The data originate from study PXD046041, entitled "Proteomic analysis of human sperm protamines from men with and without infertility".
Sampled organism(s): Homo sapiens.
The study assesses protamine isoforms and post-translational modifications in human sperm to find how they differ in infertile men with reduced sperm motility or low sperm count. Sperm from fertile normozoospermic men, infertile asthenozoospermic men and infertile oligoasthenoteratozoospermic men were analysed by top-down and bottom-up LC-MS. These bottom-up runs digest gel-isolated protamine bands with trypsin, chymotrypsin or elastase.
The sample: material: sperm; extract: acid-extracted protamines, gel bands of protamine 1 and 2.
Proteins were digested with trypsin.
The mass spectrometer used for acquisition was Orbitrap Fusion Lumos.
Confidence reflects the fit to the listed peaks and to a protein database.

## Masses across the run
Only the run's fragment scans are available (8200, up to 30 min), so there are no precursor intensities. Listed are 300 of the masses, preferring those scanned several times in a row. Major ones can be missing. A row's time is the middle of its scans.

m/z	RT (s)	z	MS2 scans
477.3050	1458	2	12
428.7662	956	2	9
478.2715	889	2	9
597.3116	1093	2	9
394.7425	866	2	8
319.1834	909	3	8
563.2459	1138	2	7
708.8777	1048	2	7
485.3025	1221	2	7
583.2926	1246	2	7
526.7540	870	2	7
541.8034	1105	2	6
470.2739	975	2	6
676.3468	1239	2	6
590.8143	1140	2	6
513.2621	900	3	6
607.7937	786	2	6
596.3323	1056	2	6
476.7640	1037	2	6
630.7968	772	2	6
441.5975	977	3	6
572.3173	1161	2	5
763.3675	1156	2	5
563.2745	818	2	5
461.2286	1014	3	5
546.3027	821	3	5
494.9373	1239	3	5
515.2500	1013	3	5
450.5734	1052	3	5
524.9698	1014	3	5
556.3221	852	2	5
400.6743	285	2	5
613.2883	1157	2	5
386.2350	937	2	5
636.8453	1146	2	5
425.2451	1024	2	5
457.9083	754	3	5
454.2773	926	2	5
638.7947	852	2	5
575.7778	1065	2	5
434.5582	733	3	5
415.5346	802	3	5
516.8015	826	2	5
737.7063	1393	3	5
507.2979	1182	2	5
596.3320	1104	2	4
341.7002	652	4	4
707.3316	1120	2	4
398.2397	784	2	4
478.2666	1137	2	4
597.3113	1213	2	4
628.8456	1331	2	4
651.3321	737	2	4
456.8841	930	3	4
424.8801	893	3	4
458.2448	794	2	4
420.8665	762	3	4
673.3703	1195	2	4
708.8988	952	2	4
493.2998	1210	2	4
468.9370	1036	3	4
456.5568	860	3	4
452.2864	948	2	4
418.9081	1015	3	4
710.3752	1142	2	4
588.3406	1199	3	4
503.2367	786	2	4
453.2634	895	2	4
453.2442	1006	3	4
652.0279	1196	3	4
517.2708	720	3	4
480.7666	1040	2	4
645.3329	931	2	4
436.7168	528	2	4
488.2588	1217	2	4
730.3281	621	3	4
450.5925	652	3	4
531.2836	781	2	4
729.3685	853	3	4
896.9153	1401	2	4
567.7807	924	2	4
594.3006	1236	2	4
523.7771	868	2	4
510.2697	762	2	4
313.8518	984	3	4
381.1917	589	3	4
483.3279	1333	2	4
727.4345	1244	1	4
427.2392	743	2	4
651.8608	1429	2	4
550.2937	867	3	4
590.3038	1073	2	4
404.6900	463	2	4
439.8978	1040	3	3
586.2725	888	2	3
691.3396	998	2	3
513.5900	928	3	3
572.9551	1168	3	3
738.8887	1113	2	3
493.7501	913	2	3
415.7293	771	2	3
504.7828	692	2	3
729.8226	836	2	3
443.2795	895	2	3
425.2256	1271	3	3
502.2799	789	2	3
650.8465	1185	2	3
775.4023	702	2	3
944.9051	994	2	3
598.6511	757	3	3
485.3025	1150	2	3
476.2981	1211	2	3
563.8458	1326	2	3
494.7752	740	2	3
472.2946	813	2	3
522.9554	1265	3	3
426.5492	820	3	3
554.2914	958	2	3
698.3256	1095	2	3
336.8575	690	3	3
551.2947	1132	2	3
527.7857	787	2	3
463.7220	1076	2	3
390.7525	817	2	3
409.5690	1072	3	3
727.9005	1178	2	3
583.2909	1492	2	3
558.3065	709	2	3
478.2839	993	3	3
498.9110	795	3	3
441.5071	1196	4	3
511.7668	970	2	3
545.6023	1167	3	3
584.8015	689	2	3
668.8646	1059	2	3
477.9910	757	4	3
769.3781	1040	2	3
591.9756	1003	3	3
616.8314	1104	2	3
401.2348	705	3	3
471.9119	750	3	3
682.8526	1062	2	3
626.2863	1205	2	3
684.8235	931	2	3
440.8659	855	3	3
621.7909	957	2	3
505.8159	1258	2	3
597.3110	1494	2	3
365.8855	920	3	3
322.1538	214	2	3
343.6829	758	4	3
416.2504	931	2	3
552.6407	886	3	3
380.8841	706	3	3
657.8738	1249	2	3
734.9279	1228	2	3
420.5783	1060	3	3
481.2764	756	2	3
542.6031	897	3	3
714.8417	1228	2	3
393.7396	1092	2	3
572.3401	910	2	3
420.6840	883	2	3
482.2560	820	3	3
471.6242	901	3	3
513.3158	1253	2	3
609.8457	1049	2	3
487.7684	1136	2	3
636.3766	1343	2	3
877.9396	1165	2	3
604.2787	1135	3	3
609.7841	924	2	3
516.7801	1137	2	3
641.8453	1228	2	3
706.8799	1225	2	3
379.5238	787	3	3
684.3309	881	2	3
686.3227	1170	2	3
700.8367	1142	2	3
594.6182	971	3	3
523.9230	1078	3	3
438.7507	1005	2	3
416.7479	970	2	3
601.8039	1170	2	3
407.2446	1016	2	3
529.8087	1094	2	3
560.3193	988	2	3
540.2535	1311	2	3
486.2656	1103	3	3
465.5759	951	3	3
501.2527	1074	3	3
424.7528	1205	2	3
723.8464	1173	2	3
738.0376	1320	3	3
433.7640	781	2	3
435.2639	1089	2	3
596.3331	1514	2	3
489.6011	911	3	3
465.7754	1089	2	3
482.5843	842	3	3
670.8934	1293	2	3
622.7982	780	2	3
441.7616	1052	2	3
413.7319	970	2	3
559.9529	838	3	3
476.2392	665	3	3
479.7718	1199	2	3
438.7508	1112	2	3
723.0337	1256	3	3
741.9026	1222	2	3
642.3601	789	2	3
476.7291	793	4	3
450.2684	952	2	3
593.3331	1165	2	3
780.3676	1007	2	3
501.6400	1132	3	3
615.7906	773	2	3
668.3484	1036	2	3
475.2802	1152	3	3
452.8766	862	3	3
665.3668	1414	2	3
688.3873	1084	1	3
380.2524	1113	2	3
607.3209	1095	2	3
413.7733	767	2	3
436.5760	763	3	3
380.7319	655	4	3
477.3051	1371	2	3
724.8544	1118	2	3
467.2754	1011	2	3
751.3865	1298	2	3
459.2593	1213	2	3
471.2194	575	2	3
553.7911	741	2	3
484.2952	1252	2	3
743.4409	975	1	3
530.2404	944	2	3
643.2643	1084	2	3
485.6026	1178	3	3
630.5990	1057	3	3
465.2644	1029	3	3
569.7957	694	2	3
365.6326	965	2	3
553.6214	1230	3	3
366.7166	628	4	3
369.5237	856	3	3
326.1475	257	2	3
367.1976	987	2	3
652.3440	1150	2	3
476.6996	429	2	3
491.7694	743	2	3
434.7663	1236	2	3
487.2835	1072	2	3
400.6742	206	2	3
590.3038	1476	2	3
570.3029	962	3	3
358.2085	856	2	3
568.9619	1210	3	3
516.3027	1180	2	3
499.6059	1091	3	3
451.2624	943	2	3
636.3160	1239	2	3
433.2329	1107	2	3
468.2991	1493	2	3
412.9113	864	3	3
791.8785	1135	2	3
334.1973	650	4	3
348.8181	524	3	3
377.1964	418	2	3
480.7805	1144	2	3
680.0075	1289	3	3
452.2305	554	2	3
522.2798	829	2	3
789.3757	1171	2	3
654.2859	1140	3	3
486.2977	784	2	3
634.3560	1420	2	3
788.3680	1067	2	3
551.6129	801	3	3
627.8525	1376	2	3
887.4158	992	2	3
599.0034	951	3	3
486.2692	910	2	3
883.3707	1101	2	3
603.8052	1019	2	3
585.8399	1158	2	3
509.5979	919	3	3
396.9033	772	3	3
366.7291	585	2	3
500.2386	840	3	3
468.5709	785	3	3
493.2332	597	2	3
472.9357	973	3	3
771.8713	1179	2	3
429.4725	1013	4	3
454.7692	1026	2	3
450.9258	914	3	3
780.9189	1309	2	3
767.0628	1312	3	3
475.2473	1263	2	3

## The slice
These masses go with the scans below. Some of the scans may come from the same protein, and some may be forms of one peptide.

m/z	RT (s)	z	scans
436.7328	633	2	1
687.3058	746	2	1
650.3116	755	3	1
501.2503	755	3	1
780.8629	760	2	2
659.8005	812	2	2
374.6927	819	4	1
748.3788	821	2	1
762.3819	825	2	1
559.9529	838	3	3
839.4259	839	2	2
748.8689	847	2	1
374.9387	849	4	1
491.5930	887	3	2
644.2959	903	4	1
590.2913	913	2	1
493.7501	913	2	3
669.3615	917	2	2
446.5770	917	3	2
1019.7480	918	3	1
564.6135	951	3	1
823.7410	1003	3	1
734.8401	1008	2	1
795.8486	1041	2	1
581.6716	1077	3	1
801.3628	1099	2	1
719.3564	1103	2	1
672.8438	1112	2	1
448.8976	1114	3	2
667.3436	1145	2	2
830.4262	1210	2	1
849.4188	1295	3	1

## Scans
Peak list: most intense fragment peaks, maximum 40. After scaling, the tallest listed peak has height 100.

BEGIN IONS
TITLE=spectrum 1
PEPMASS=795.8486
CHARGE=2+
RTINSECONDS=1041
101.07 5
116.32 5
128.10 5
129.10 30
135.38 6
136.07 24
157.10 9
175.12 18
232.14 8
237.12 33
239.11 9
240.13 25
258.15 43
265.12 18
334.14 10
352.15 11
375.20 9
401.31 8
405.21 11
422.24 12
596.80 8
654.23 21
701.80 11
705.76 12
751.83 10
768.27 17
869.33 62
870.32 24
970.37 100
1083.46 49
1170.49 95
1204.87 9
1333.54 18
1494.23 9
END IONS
Candidates:
1. GVTYSLTTN[Deamidated]C[Carbamidomethyl]C[Carbamidomethyl]TGR 0.45
Interpreted peaks: 129.10: a2 | 136.07: Imm-Y | 157.10: b2 | 175.12: y1 | 232.14: y2 | 237.12: internal-TY-CO | 240.13: b3-H2O | 258.15: b3 | 265.12: internal-TY | 334.14: internal-TYS-H2O | 352.15: internal-TYS | 768.27: y6 | 869.33: y7 | 970.37: y8 | 1083.46: y9 | 1170.49: y10 | 1333.54: y11

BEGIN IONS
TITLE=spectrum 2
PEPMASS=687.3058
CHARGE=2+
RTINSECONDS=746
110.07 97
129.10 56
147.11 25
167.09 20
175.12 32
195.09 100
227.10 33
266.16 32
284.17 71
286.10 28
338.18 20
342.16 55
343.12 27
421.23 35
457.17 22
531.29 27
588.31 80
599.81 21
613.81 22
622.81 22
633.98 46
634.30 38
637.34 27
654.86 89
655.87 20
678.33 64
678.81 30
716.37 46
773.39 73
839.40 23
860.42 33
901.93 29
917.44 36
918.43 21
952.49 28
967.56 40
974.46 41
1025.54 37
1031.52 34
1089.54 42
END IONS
Candidates:
1. [Acetyl]-ADGGGGGSGGAGPASTR 0.99
Interpreted peaks: 175.12: y1 | 286.10: b3 | 343.12: b4 | 457.17: b6 | 531.29: y5 | 588.31: y6 | 716.37: y8 | 773.39: y9 | 860.42: y10 | 917.44: y11 | 974.46: y12

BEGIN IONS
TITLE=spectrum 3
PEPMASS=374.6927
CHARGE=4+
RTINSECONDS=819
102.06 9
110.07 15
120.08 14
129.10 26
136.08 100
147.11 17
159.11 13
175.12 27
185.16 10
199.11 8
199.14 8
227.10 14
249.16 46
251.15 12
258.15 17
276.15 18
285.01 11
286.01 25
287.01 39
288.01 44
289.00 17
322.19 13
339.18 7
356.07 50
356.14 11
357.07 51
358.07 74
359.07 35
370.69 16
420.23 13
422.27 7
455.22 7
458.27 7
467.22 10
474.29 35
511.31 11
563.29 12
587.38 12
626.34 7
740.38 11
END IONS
Candidates:
1. TSPEELVNDHARK 0.90
Interpreted peaks: 102.06: Imm-E | 110.07: Imm-H | 129.10: y1-H2O | 147.11: y1 | 258.15: a3 | 370.69: y6 2+ | 420.23: y7 2+ | 511.31: y4 | 626.34: y5 | 740.38: y6

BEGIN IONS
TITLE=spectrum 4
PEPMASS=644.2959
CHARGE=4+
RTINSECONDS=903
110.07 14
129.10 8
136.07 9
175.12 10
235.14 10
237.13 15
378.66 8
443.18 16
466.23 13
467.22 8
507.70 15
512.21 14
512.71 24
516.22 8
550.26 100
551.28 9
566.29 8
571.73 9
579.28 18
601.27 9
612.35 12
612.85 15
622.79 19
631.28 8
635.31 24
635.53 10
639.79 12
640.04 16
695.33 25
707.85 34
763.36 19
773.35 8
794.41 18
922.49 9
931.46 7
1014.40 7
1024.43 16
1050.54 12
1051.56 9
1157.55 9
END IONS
Candidates:
1. EQGHHGQEEQGLSPEHVEVYER 0.90
Interpreted peaks: 110.07: Imm-H | 136.07: Imm-Y | 175.12: y1 | 237.13: internal-HV | 378.66: b7-H2O 2+ | 443.18: b8-H2O 2+ | 466.23: y7 2+ | 467.22: y3 | 507.70: b9-H2O 2+ | 566.29: y4 | 571.73: b10-H2O 2+ | 579.28: y9 2+ | 622.79: y10 2+ | 639.79: precursor-H2O 4+ | 640.04: precursor-NH3 4+ | 695.33: y5 | 707.85: y12 2+ | 763.36: y13-NH3 2+ | 794.41: y6 | 931.46: y7 | 1014.40: b9-H2O | 1157.55: y9

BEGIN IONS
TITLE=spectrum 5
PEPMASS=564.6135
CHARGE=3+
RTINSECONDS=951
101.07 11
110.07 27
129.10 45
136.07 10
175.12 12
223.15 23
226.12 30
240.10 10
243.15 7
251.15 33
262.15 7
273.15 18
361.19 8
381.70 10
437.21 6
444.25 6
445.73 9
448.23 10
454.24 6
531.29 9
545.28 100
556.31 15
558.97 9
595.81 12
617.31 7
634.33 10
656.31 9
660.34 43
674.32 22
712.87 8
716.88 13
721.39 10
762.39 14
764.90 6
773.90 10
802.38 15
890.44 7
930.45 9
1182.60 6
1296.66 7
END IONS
Candidates:
1. NPTHLAQQQEPWSR 0.99
Interpreted peaks: 101.07: Imm-Q | 110.07: Imm-H | 175.12: y1 | 223.15: internal-HL-CO | 251.15: internal-HL | 262.15: y2 | 273.15: y4 2+ | 381.70: b7 2+ | 437.21: b8-NH3 2+ | 445.73: b8 2+ | 448.23: y3 | 545.28: y4 | 617.31: b6-NH3 | 634.33: b6 | 656.31: y5-H2O | 674.32: y5 | 762.39: b7 | 802.38: y6 | 890.44: b8 | 930.45: y7

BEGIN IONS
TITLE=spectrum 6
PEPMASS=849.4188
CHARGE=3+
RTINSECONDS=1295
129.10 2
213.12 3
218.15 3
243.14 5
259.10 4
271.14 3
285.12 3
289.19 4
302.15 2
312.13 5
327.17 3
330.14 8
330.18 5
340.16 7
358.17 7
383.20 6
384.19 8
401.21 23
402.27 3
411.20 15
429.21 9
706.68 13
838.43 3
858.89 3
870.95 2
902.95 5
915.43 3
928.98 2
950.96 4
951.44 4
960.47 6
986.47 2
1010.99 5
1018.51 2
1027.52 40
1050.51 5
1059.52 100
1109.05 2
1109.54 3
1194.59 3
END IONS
Candidates:
1. ASGGGVPTDEEQATGLEREIM[Oxidation]LAAK 0.90
Interpreted peaks: 129.10: y1-H2O | 218.15: y2 | 259.10: internal-SGGG | 271.14: internal-GGGV | 289.19: y3 | 302.15: a5 | 312.13: b5-H2O | 330.14: b5 | 358.17: internal-QATG | 401.21: a6 | 402.27: y4 | 411.20: b6-H2O | 429.21: b6 | 838.43: y15 2+ | 870.95: y16-CH4SO 2+ | 902.95: y16 2+ | 960.47: y17 2+ | 1010.99: y18 2+ | 1027.52: y19-CH4SO 2+ | 1050.51: y19-H2O 2+ | 1059.52: y19 2+ | 1109.05: y20 2+ | 1194.59: y23 2+

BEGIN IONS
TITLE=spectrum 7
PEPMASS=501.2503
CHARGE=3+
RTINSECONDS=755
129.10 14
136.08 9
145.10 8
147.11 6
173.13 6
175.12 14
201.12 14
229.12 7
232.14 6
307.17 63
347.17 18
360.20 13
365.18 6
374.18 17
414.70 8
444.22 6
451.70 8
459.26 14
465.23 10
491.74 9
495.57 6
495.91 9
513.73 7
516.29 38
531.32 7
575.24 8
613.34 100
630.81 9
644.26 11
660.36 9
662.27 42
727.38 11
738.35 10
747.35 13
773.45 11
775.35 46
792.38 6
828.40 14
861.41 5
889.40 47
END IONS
Candidates:
1. TSRDDSLNPGVQGR 0.99
Interpreted peaks: 173.13: internal-SL-CO | 175.12: y1 | 201.12: internal-SL | 232.14: y2 | 307.17: y6 2+ | 360.20: y3 | 459.26: y4 | 495.57: precursor-NH3 3+ | 495.91: precursor-NH3 3+ 13C | 513.73: b10-NH3 2+ | 516.29: y5 | 575.24: b5 | 613.34: y6 | 644.26: b6-H2O | 662.27: b6 | 727.38: y7 | 775.35: b7 | 861.41: a8 | 889.40: b8

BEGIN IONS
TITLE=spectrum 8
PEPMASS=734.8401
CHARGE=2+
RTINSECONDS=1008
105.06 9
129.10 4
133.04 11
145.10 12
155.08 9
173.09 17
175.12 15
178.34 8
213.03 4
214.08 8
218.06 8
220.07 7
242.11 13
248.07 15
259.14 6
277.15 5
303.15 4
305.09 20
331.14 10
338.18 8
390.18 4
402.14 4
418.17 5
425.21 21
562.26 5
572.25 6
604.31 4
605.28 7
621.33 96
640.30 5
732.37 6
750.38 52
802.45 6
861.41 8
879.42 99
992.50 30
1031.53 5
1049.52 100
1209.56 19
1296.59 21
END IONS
Candidates:
1. ATSC[Carbamidomethyl]GLEEPVSYR 0.99
Interpreted peaks: 133.04: Imm-C(cam) | 145.10: a2 | 155.08: b2-H2O | 173.09: b2 | 175.12: y1 | 218.06: internal-C[Carbamidomethyl]G | 220.07: internal-SC[Carbamidomethyl]-CO | 242.11: b3-H2O | 248.07: internal-SC[Carbamidomethyl] | 305.09: internal-SC[Carbamidomethyl]G | 331.14: internal-C[Carbamidomethyl]GL | 338.18: y2 | 402.14: b4-H2O | 418.17: internal-SC[Carbamidomethyl]GL | 425.21: y3 | 572.25: b6-H2O | 604.31: y5-NH3 | 605.28: y10 2+ | 621.33: y5 | 732.37: y6-H2O | 750.38: y6 | 861.41: y7-H2O | 879.42: y7 | 992.50: y8 | 1049.52: y9 | 1209.56: y10 | 1296.59: y11

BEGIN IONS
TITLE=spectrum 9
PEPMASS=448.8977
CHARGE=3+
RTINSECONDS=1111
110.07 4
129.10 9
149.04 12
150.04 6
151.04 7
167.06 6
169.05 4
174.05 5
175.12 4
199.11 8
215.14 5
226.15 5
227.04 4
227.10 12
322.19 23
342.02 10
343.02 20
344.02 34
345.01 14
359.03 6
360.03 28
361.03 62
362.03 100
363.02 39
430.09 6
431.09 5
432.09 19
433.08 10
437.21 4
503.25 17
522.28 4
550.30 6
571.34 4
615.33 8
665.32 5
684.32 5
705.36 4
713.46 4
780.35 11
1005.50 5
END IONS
Candidates:
1. PEIPKDDLDFR 0.99
Interpreted peaks: 175.12: y1 | 199.11: a2 | 227.10: b2 | 322.19: y2 | 437.21: y3 | 503.25: y8 2+ | 550.30: y4 | 665.32: y5 | 780.35: y6 | 1005.50: y8

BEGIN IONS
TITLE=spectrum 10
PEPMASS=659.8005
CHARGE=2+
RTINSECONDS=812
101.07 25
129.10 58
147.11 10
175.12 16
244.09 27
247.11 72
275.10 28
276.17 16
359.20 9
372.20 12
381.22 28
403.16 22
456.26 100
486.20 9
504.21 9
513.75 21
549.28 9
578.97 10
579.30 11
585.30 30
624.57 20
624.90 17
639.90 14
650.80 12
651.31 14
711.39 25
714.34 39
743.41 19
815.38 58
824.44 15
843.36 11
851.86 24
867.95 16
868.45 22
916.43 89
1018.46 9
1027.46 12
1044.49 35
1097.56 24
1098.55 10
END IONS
Candidates: no peptide assigned

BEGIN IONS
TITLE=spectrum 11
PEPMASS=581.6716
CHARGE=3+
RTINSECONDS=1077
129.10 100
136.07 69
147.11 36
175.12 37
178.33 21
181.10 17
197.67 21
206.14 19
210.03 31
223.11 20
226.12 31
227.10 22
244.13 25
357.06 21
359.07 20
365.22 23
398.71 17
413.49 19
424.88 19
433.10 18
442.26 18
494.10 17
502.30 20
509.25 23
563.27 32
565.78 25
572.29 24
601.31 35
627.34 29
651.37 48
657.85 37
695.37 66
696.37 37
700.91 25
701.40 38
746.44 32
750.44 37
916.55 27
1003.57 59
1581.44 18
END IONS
Candidates:
1. DKVVGQISGLQETLKK 0.99
Interpreted peaks: 129.10: y1-H2O | 147.11: y1 | 226.12: b2-H2O | 227.10: b2-NH3 | 244.13: b2 | 365.22: y6-NH3 2+ | 442.26: b4 | 502.30: y9 2+ | 627.34: b6 | 651.37: y12 2+ | 700.91: y13 2+ | 746.44: y6 | 750.44: y14 2+ | 916.55: y8 | 1003.57: y9

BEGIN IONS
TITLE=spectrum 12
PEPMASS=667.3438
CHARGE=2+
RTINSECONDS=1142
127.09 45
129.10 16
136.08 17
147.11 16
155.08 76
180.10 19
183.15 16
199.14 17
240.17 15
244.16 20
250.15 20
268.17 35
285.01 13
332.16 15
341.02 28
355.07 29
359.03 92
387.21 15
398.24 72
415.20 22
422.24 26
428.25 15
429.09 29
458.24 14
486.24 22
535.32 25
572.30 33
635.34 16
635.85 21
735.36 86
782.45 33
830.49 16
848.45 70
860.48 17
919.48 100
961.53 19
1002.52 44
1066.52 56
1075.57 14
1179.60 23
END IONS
Candidates:
1. GPIM[Oxidation]ALYSSPGPK 0.99
Interpreted peaks: 127.09: a2 | 129.10: y1-H2O | 136.08: Imm-Y | 147.11: y1 | 155.08: b2 | 240.17: a3 | 244.16: y2 | 250.15: b3-H2O | 268.17: b3 | 332.16: internal-IM[Oxidation]A | 387.21: a4 | 398.24: y4 | 415.20: b4 | 422.24: b5-CH4SO | 458.24: a5 | 486.24: b5 | 535.32: b6-CH4SO | 572.30: y6 | 635.34: precursor-CH4SO 2+ | 735.36: y7 | 848.45: y8 | 919.48: y9 | 1002.52: y10-CH4SO | 1066.52: y10 | 1179.60: y11

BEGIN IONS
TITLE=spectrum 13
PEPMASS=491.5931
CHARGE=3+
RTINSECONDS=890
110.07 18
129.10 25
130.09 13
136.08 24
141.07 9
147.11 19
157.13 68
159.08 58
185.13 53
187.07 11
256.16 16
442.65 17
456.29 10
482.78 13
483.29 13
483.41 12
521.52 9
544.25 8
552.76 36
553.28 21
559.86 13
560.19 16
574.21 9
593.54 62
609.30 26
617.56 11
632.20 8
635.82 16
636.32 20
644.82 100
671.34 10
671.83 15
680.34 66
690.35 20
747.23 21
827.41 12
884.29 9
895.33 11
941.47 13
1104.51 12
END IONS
Candidates:
1. LAALYNHHTGTFK 0.99
Interpreted peaks: 110.07: Imm-H | 129.10: y1-H2O | 130.09: y1-NH3 | 136.08: Imm-Y | 141.07: internal-TG-H2O | 147.11: y1 | 157.13: a2 | 159.08: internal-TG | 185.13: b2 | 256.16: b3 | 544.25: y9-NH3 2+ | 552.76: y9 2+ | 609.30: y10 2+ | 635.82: y11-H2O 2+ | 636.32: y11-NH3 2+ | 644.82: y11 2+ | 671.34: y12-H2O 2+ | 671.83: y12-NH3 2+ | 680.34: y12 2+ | 690.35: y6 | 827.41: y7 | 1104.51: y9

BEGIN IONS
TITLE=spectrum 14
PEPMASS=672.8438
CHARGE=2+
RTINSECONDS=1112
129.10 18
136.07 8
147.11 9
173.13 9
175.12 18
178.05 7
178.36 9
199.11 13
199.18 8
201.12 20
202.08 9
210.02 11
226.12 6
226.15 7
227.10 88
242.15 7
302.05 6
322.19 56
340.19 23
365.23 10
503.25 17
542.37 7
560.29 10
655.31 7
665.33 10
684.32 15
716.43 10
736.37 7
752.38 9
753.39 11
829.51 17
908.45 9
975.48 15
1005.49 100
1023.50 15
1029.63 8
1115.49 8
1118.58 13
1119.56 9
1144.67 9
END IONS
Same neutral mass as scan 9, in a different charge state and at about the same time. Shared peaks include that scan's b2, y1, y2, y5, y8 and y8 2+.
Candidates:
1. PEIPKDDLDFR 0.99
Interpreted peaks: 175.12: y1 | 199.11: a2 | 226.15: internal-PK | 227.10: b2 | 322.19: y2 | 340.19: b3 | 503.25: y8 2+ | 665.33: y5 | 684.32: internal-PKDDLD | 908.45: y7 | 1005.49: y8 | 1023.50: b9 | 1118.58: y9

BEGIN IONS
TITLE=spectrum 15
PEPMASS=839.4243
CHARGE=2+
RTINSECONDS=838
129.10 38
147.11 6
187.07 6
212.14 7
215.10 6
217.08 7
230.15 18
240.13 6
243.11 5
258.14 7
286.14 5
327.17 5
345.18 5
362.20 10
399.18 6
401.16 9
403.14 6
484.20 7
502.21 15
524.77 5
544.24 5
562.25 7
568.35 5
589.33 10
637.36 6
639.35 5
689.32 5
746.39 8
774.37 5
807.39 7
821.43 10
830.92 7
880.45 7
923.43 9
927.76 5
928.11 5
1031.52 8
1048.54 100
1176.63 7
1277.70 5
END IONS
Candidates:
1. ADVDTKPAYQNLSQK 0.99
Interpreted peaks: 129.10: y1-H2O | 147.11: y1 | 187.07: b2 | 212.14: internal-TK-H2O | 215.10: internal-DV | 217.08: internal-DT | 230.15: internal-TK | 243.11: internal-QN | 258.14: a3 | 286.14: b3 | 345.18: y3-NH3 | 362.20: y3 | 401.16: b4 | 484.20: b5-H2O | 502.21: b5 | 524.77: y9 2+ | 589.33: y5 | 639.35: y11 2+ | 746.39: y13 2+ | 830.92: precursor-NH3 2+ | 880.45: y7 | 1031.52: y9-NH3 | 1048.54: y9 | 1176.63: y10 | 1277.70: y11

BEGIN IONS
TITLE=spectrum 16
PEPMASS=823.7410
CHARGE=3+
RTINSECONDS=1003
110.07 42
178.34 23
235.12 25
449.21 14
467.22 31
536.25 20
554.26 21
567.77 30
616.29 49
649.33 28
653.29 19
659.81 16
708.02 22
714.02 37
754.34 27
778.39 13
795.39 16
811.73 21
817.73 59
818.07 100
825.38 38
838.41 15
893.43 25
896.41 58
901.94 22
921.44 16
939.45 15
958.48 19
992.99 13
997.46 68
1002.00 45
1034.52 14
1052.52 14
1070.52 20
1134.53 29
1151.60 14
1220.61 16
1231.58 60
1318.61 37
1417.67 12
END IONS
Candidates:
1. ESIHSIQGSIVSPHTAATNGGYSR 0.99
Interpreted peaks: 110.07: Imm-H | 235.12: internal-PH | 449.21: b4-H2O | 467.22: b4 | 536.25: b5-H2O | 554.26: b5 | 567.77: y11 2+ | 616.29: y12 2+ | 649.33: b6-H2O | 653.29: y6 | 659.81: y13 2+ | 714.02: y21 3+ | 754.34: y7 | 778.39: b15-H2O 2+ | 795.39: b7 | 817.73: precursor-H2O 3+ | 818.07: precursor-NH3 3+ | 825.38: y8 | 893.43: y18-NH3 2+ | 896.41: y9 | 901.94: y18 2+ | 921.44: b9-H2O | 939.45: b9 | 958.48: y19 2+ | 992.99: y20-H2O 2+ | 997.46: y10 | 1002.00: y20 2+ | 1034.52: b10-H2O | 1052.52: b10 | 1070.52: y21 2+ | 1134.53: y11 | 1151.60: b11 | 1220.61: b12-H2O | 1231.58: y12 | 1318.61: y13 | 1417.67: y14

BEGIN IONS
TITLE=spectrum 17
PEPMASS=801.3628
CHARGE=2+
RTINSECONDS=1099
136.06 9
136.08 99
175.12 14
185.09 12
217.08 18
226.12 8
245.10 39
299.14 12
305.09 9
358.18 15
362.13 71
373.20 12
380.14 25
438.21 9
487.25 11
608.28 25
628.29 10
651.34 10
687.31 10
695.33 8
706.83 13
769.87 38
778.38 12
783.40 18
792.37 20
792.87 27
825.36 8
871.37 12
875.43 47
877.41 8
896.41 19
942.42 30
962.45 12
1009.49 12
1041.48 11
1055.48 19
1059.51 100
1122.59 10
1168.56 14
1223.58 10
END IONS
Candidates:
1. DTYYPSPGAYNPEK 0.99
Interpreted peaks: 136.08: Imm-Y | 185.09: internal-PS | 217.08: b2 | 362.13: b3-H2O | 373.20: y3 | 380.14: b3 | 438.21: y8 2+ | 487.25: y4 | 962.45: y9 | 1059.51: y10

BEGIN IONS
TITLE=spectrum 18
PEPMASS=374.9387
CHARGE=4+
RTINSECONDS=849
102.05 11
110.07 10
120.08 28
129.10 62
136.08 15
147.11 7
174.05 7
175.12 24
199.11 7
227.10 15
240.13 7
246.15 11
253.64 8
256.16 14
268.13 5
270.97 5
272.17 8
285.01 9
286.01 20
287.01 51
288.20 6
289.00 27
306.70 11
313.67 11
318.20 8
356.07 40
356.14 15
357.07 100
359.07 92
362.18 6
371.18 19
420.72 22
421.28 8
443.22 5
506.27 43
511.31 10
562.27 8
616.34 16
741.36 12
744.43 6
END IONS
Relative to scan 3, the neutral mass is about 0.98 Da heavier. The peaks in common include scan 3's y1 and y4. Moved by the same mass, divided by the ion's charge: that scan's y6 to 741.36, y6 2+ to 371.18, y7 2+ to 420.72.
Candidates:
1. TSPEELVN[Deamidated]DHARK 0.90
Interpreted peaks: 102.05: Imm-E | 110.07: Imm-H | 129.10: y1-H2O | 147.11: y1 | 256.16: y4 2+ | 268.13: b3-H2O | 313.67: y5 2+ | 362.18: y6-H2O 2+ | 371.18: y6 2+ | 420.72: y7 2+ | 511.31: y4 | 741.36: y6

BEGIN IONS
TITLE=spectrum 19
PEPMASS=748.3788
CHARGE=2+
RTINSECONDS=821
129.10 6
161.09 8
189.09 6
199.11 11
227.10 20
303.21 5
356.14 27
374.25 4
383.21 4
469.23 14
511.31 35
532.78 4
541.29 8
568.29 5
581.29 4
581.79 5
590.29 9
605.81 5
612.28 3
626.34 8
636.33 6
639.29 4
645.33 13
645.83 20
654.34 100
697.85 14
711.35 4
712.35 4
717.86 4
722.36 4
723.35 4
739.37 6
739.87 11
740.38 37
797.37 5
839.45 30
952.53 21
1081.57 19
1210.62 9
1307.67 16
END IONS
Same neutral mass as scan 3, in a different charge state and at about the same time. Shared peaks include that scan's y4, y5 and y6.
Candidates:
1. TSPEELVNDHARK 0.99
Interpreted peaks: 129.10: y1-H2O | 161.09: a2 | 189.09: b2 | 199.11: internal-PE-CO | 227.10: internal-PE | 303.21: y2 | 356.14: internal-PEE | 374.25: y3 | 469.23: internal-PEEL | 511.31: y4 | 532.78: y9-NH3 2+ | 541.29: y9 2+ | 568.29: internal-PEELV | 605.81: y10 2+ | 626.34: y5 | 639.29: b6-H2O | 645.33: y11-H2O 2+ | 645.83: y11-NH3 2+ | 654.34: y11 2+ | 697.85: y12 2+ | 722.36: y6-H2O | 723.35: y6-NH3 | 739.37: precursor-H2O 2+ | 739.87: precursor-NH3 2+ | 740.38: y6 | 839.45: y7 | 952.53: y8 | 1081.57: y9 | 1210.62: y10 | 1307.67: y11

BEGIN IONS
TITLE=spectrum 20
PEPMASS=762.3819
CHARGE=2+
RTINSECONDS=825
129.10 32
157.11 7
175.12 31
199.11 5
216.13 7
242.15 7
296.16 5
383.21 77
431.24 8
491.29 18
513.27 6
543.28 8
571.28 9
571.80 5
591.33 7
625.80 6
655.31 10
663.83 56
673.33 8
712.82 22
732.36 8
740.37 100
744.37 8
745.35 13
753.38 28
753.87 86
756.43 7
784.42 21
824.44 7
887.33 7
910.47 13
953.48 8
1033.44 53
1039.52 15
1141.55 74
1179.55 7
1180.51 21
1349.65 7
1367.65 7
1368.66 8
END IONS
Candidates:
1. RTSPEELVNDHAR 0.99
Interpreted peaks: 157.11: y1-H2O | 175.12: y1 | 383.21: y3 | 571.28: b5 | 753.38: precursor-H2O 2+ | 753.87: precursor-NH3 2+ | 824.44: y7 | 953.48: y8 | 1141.55: b10 | 1349.65: b12 | 1367.65: y12 | 1368.66: y12 13C

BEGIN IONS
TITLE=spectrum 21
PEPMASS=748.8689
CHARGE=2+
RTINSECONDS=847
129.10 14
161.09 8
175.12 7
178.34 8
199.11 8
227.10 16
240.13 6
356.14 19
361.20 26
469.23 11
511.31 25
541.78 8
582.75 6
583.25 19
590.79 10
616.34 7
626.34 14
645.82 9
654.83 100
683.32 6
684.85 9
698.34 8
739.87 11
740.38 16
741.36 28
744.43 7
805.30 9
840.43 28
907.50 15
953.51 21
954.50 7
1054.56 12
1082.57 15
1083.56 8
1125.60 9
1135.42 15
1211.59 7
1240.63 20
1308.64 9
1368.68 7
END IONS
Compared with scan 19, the neutral mass is about 0.98 Da heavier. Recurring here: that scan's y4 and y5. Shifted by that mass, divided by the ion's charge: that scan's y6 to 741.36, y7 to 840.43, y8 to 953.51, y9 2+ to 541.78, y10 to 1211.59.
Candidates:
1. TSPEELVN[Deamidated]DHARK 0.99
Interpreted peaks: 129.10: y1-H2O | 161.09: a2 | 199.11: internal-PE-CO | 227.10: internal-PE | 356.14: internal-PEE | 469.23: internal-PEEL | 511.31: y4 | 541.78: y9 2+ | 626.34: y5 | 645.82: y11-H2O 2+ | 654.83: y11 2+ | 683.32: internal-PEELVN[Deamidated] | 698.34: y12 2+ | 739.87: precursor-H2O 2+ | 741.36: y6 | 840.43: y7 | 953.51: y8 | 1211.59: y10 | 1308.64: y11

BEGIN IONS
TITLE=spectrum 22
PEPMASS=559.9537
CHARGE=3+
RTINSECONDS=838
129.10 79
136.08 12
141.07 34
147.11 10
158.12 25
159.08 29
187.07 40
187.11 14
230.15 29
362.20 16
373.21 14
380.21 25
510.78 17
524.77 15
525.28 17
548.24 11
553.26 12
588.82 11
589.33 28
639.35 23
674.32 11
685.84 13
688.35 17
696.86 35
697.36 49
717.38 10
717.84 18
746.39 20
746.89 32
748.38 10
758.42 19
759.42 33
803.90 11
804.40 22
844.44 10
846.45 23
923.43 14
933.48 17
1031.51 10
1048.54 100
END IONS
The same neutral mass as scan 15, at another charge and at about the same time. Recurring here: that scan's b2, y1, y3, y5, y9, y9 2+, y11 2+ and y13 2+.
Candidates:
1. ADVDTKPAYQNLSQK 0.99
Interpreted peaks: 129.10: y1-H2O | 136.08: Imm-Y | 147.11: y1 | 159.08: a2 | 187.07: b2 | 230.15: internal-TK | 362.20: y3 | 524.77: y9 2+ | 525.28: y9 2+ 13C | 588.82: y10 2+ | 589.33: y5 | 639.35: y11 2+ | 688.35: y12-NH3 2+ | 696.86: y12 2+ | 697.36: y12 2+ 13C | 717.38: y6 | 746.39: y13 2+ | 746.89: y13 2+ 13C | 803.90: y14 2+ | 933.48: y8-H2O | 1031.51: y9-NH3 | 1048.54: y9

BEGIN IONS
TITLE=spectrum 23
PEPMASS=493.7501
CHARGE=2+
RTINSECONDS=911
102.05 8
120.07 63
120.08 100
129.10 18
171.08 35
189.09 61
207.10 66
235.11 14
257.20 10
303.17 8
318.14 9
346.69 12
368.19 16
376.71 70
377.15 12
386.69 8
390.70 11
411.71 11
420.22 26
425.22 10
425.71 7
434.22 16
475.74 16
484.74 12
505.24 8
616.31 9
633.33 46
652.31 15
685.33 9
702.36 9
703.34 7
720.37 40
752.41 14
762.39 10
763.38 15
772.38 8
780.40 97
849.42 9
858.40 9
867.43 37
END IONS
Candidates:
1. KKDGGFFST 0.99
Interpreted peaks: 102.05: y1-H2O | 120.07: y1 | 120.08: Imm-F | 189.09: y2-H2O | 207.10: y2 | 235.11: internal-FS | 257.20: b2 | 377.15: internal-DGGF | 390.70: b7 2+ | 425.22: b8-H2O 2+ | 425.71: b8-NH3 2+ | 434.22: b8 2+ | 484.74: precursor-H2O 2+ | 616.31: b6-NH3 | 633.33: b6 | 752.41: a7 | 762.39: b7-H2O | 763.38: b7-NH3 | 780.40: b7 | 849.42: b8-H2O | 858.40: y8 | 867.43: b8

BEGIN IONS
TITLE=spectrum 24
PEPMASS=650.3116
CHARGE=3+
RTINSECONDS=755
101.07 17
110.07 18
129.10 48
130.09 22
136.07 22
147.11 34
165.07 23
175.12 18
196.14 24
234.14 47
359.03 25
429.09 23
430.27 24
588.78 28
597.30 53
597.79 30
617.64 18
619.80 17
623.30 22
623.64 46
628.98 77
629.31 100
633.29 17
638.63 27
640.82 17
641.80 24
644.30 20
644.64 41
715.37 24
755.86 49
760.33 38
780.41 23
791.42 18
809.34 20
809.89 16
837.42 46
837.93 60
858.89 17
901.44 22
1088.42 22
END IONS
Candidates:
1. M[Oxidation]QDEKLRDETEQPVSK 0.90
Interpreted peaks: 101.07: Imm-Q | 129.10: y1-H2O | 130.09: y1-NH3 | 147.11: y1 | 234.14: y2 | 430.27: y4 | 628.98: precursor-CH4SO 3+ | 629.31: precursor-CH4SO 3+ 13C | 644.30: precursor-H2O 3+ | 644.64: precursor-NH3 3+ | 715.37: y12 2+ | 760.33: b12 2+ | 837.42: y14 2+ | 901.44: y15 2+

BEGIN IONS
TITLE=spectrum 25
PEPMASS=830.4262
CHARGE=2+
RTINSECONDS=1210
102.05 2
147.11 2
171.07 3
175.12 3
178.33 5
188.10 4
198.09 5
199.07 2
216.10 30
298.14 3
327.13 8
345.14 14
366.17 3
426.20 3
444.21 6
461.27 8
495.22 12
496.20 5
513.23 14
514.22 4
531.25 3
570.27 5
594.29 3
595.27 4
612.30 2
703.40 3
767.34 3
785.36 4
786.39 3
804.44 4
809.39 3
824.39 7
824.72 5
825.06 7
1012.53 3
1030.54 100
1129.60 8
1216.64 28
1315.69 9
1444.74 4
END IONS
Candidates:
1. NTEVSVPETLESQVK 0.99
Interpreted peaks: 102.05: Imm-E | 147.11: y1 | 188.10: a2 | 198.09: b2-H2O | 199.07: b2-NH3 | 216.10: b2 | 327.13: b3-H2O | 345.14: b3 | 426.20: b4-H2O | 444.21: b4 | 461.27: y4 | 513.23: b5-H2O | 570.27: internal-PETLE | 612.30: b6-H2O | 703.40: y6 | 804.44: y7 | 1012.53: y9-H2O | 1030.54: y9 | 1129.60: y10 | 1216.64: y11 | 1315.69: y12 | 1444.74: y13

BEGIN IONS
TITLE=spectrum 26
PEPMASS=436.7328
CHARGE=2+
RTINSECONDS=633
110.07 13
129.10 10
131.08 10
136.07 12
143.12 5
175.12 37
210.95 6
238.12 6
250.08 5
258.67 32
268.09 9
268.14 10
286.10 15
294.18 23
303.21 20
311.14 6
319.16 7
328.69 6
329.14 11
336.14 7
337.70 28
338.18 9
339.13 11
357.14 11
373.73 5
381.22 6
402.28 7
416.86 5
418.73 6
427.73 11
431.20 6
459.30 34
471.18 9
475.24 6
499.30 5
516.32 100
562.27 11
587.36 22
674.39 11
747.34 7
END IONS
Candidates:
1. [Gln->pyro-Glu]-QSSAGGVKR 0.99
Interpreted peaks: 175.12: y1 | 258.67: y5 2+ | 268.09: b3-H2O | 286.10: b3 | 294.18: y6 2+ | 303.21: y2 | 328.69: y7-H2O 2+ | 329.14: a4 | 337.70: y7 2+ | 339.13: b4-H2O | 357.14: b4 | 381.22: y8 2+ | 402.28: y3 | 427.73: precursor-H2O 2+ | 459.30: y4 | 471.18: b6 | 499.30: y5-NH3 | 516.32: y5 | 587.36: y6 | 674.39: y7

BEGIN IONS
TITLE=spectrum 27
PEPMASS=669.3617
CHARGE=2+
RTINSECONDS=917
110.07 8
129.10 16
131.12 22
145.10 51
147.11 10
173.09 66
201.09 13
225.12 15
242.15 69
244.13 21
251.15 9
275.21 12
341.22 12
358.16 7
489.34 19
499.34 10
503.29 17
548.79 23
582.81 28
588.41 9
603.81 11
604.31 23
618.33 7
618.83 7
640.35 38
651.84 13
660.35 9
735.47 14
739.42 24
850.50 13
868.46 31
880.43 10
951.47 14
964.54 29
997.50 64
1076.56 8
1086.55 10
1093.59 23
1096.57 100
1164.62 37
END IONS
Candidates:
1. LQVEEVHQLSR 0.99
Interpreted peaks: 110.07: Imm-H | 225.12: b2-NH3 | 242.15: b2 | 341.22: b3 | 358.16: internal-VEE | 503.29: y4 | 548.79: y9 2+ | 603.81: y10-H2O 2+ | 604.31: y10-NH3 2+ | 640.35: y5 | 660.35: precursor-H2O 2+ | 739.42: y6 | 868.46: y7 | 997.50: y8 | 1076.56: b9 | 1096.57: y9
Further peaks fit a co-eluting peptide: TAAENDFVTLKK (2+), giving 147.11: y1 | 173.09: b2 | 244.13: b3 | 275.21: y2 | 489.34: y4 | 588.41: y5 | 735.47: y6 | 850.50: y7 | 964.54: y8 | 1093.59: y9 | 1164.62: y10

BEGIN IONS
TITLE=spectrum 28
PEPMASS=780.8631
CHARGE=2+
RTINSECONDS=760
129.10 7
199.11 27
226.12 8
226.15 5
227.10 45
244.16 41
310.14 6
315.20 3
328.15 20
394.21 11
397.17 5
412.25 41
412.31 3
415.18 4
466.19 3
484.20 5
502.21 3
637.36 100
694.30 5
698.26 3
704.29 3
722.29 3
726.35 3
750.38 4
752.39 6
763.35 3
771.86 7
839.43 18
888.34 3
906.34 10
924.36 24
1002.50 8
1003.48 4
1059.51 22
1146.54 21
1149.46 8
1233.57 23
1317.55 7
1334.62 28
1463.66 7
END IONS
Candidates:
1. PETSSGYSDPQPAPK 0.99
Interpreted peaks: 129.10: y1-H2O | 199.11: a2 | 226.12: internal-PQ | 226.15: y2-H2O | 227.10: b2 | 244.16: y2 | 310.14: b3-H2O | 315.20: y3 | 328.15: b3 | 394.21: internal-PQPA | 397.17: b4-H2O | 412.25: y4 | 415.18: b4 | 484.20: b5-H2O | 502.21: b5 | 637.36: y6 | 694.30: a7 | 704.29: b7-H2O | 722.29: b7 | 752.39: y7 | 771.86: precursor-H2O 2+ | 839.43: y8 | 906.34: b9-H2O | 924.36: b9 | 1002.50: y9 | 1059.51: y10 | 1146.54: y11 | 1149.46: b11 | 1233.57: y12 | 1317.55: b13 | 1334.62: y13 | 1463.66: y14

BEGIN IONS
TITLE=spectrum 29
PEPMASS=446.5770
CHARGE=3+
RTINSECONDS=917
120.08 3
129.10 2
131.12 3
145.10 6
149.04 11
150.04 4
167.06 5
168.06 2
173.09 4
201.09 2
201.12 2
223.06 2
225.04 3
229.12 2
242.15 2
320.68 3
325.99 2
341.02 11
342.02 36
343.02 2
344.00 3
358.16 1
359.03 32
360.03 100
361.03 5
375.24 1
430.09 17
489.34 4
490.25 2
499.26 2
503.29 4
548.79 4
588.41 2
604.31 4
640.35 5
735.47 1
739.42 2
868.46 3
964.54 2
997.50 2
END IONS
The same neutral mass as scan 27, in a different charge state and at about the same time. The peaks in common include that scan's b2, y4, y5, y6, y7, y8 and y9 2+.
Candidates:
1. LQVEEVHQLSR 0.90
Interpreted peaks: 242.15: b2 | 320.68: y5 2+ | 375.24: y3 | 490.25: y8-H2O 2+ | 499.26: y8 2+ | 503.29: y4 | 548.79: y9 2+ | 604.31: y10-NH3 2+ | 640.35: y5 | 739.42: y6 | 868.46: y7 | 997.50: y8
Further peaks fit a co-eluting peptide: TAAENDFVTLKK (3+), giving 173.09: b2 | 489.34: y4 | 588.41: y5 | 735.47: y6 | 964.54: y8

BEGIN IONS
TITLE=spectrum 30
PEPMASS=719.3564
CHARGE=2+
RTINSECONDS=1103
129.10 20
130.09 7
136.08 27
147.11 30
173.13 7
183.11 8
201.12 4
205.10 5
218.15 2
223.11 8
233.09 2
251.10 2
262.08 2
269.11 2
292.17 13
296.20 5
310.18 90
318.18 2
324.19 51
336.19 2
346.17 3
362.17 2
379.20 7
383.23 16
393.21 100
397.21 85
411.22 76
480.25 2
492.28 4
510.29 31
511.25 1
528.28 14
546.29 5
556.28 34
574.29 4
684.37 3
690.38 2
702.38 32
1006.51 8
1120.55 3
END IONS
Candidates:
1. VAM[Oxidation]NPTNTIFDAK 0.75
Interpreted peaks: 129.10: y1-H2O | 130.09: y1-NH3 | 147.11: y1 | 201.12: y2-NH3 | 218.15: y2 | 480.25: y4 | 1006.51: y9 | 1120.55: y10

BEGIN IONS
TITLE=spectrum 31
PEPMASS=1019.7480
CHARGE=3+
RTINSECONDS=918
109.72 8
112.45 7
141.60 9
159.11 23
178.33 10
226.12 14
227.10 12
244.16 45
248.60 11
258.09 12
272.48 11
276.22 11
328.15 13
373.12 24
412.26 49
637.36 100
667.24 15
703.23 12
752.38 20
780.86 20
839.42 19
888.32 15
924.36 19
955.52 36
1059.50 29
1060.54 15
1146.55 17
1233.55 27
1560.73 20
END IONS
Against scan 28, this peptide measures about 1496.51 Da heavier. Recurring here: scan 28's y2, y4, y6, y7, y8, y10, y11 and y12.
Candidates:
1. SVPC[Carbamidomethyl]DSNEANEM[Oxidation]M[Oxidation]PETSSGYSDPQPAPK 0.90
Interpreted peaks: 159.11: a2 | 226.12: internal-PQ | 227.10: internal-PE | 244.16: y2 | 258.09: internal-PC[Carbamidomethyl] | 328.15: internal-PET | 373.12: internal-PC[Carbamidomethyl]D | 412.26: y4 | 637.36: y6 | 703.23: internal-PC[Carbamidomethyl]DSNE | 752.38: y7 | 780.86: y15 2+ | 839.42: y8 | 1059.50: y10 | 1146.55: y11 | 1233.55: y12 | 1560.73: y15

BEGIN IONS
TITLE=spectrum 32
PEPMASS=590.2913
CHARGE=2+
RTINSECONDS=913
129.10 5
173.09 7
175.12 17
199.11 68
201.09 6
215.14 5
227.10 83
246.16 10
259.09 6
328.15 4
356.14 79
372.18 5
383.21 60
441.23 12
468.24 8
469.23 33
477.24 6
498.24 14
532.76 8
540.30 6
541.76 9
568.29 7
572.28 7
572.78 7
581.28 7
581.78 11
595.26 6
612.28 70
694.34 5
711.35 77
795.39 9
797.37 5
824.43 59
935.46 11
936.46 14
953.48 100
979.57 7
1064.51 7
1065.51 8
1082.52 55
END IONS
Relative to scan 20, the neutral mass is about 344.18 Da lighter. Shared peaks include that scan's y1, y3, y7 and y8. Shifted by that mass: that scan's b5 to 227.10 (b2 here), b10 to 797.37 (b7 here).
Candidates:
1. PEELVNDHAR 0.99
Interpreted peaks: 175.12: y1 | 199.11: a2 | 227.10: b2 | 246.16: y2 | 259.09: internal-EE | 328.15: a3 | 356.14: b3 | 372.18: internal-EEL | 383.21: y3 | 441.23: a4 | 468.24: y8-H2O 2+ | 469.23: b4 | 477.24: y8 2+ | 498.24: y4 | 532.76: y9-H2O 2+ | 540.30: a5 | 541.76: y9 2+ | 568.29: b5 | 581.28: precursor-H2O 2+ | 581.78: precursor-NH3 2+ | 595.26: y5-NH3 | 612.28: y5 | 711.35: y6 | 797.37: b7 | 824.43: y7 | 935.46: y8-H2O | 953.48: y8 | 1064.51: y9-H2O | 1065.51: y9-H2O 13C | 1082.52: y9

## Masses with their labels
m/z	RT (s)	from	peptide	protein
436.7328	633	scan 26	[Gln->pyro-Glu]-QSSAGGVKR	SPANXC (or a close relative)
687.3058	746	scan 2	[Acetyl]-ADGGGGGSGGAGPASTR	BOD1L2
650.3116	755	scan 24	M[Oxidation]QDEKLRDETEQPVSK	TP53TG5
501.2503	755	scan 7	TSRDDSLNPGVQGR	TP53TG5
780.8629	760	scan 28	PETSSGYSDPQPAPK	SPANXC (or a close relative)
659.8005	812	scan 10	no label	-
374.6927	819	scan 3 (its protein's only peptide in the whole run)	TSPEELVNDHARK	SPANXD (rests on one peptide)
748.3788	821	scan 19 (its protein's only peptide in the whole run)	TSPEELVNDHARK	SPANXD (rests on one peptide)
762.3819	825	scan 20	RTSPEELVNDHAR	SPANXC (or a close relative)
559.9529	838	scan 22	ADVDTKPAYQNLSQK	BOD1L2
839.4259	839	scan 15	ADVDTKPAYQNLSQK	BOD1L2
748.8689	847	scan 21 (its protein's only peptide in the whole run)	TSPEELVN[Deamidated]DHARK	SPANXD (rests on one peptide)
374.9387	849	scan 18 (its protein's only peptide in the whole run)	TSPEELVN[Deamidated]DHARK	SPANXD (rests on one peptide)
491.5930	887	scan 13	LAALYNHHTGTFK	CFAP276
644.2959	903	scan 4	EQGHHGQEEQGLSPEHVEVYER	PRM2
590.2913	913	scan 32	PEELVNDHAR	SPANXC (or a close relative)
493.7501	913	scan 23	KKDGGFFST	CFAP276
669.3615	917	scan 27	LQVEEVHQLSR	DIABLO
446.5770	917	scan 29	LQVEEVHQLSR	DIABLO
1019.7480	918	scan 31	SVPC[Carbamidomethyl]DSNEANEM[Oxidation]M[Oxidation]PETSSGYSDPQPAPK	SPANXC (or a close relative)
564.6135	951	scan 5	NPTHLAQQQEPWSR	CFAP276
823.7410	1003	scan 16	ESIHSIQGSIVSPHTAATNGGYSR	CFAP276
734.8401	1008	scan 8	ATSC[Carbamidomethyl]GLEEPVSYR	SPACA4
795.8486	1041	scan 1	GVTYSLTTN[Deamidated]C[Carbamidomethyl]C[Carbamidomethyl]TGR (only a guess)	SPACA4, if the peptide is right
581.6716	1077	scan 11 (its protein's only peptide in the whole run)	DKVVGQISGLQETLKK	SPAG16 (rests on one peptide)
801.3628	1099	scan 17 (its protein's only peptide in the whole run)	DTYYPSPGAYNPEK	CIMAP3 (rests on one peptide)
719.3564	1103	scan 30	VAM[Oxidation]NPTNTIFDAK (uncertain)	HSPA2, if the peptide is right
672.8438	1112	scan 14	PEIPKDDLDFR	CFAP276
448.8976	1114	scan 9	PEIPKDDLDFR	CFAP276
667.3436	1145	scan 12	GPIM[Oxidation]ALYSSPGPK	CIMAP1A
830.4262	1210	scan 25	NTEVSVPETLESQVK	TSBP1
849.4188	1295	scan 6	ASGGGVPTDEEQATGLEREIM[Oxidation]LAAK	COX5B

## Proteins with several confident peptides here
- Scans 2, 15 and 22: 2 peptides of Biorientation of chromosomes in cell division protein 1-like 2 (BOD1L2, Q8IYS8). These scans cover residues 2-18 and 61-75 of its 172 residues.
- Scans 5, 9, 13, 14, 16 and 23: 5 peptides of Cilia- and flagella-associated protein 276 (CFAP276, Q5T5A4). These scans cover residues 33-46, 65-88 and 137-169 of its 169 residues.
- Scans 7 and 24: 2 peptides of TP53-target gene 5 protein (TP53TG5, Q9Y2B4). These scans cover residues 17-32 and 162-175 of its 290 residues.
- Scans 20, 26, 28, 31 and 32: 5 peptides of Sperm protein associated with the nucleus on the X chromosome C (SPANXC, Q9NY87). These scans cover residues 4-40 and 61-73 of its 97 residues. Each could also come from a close relative.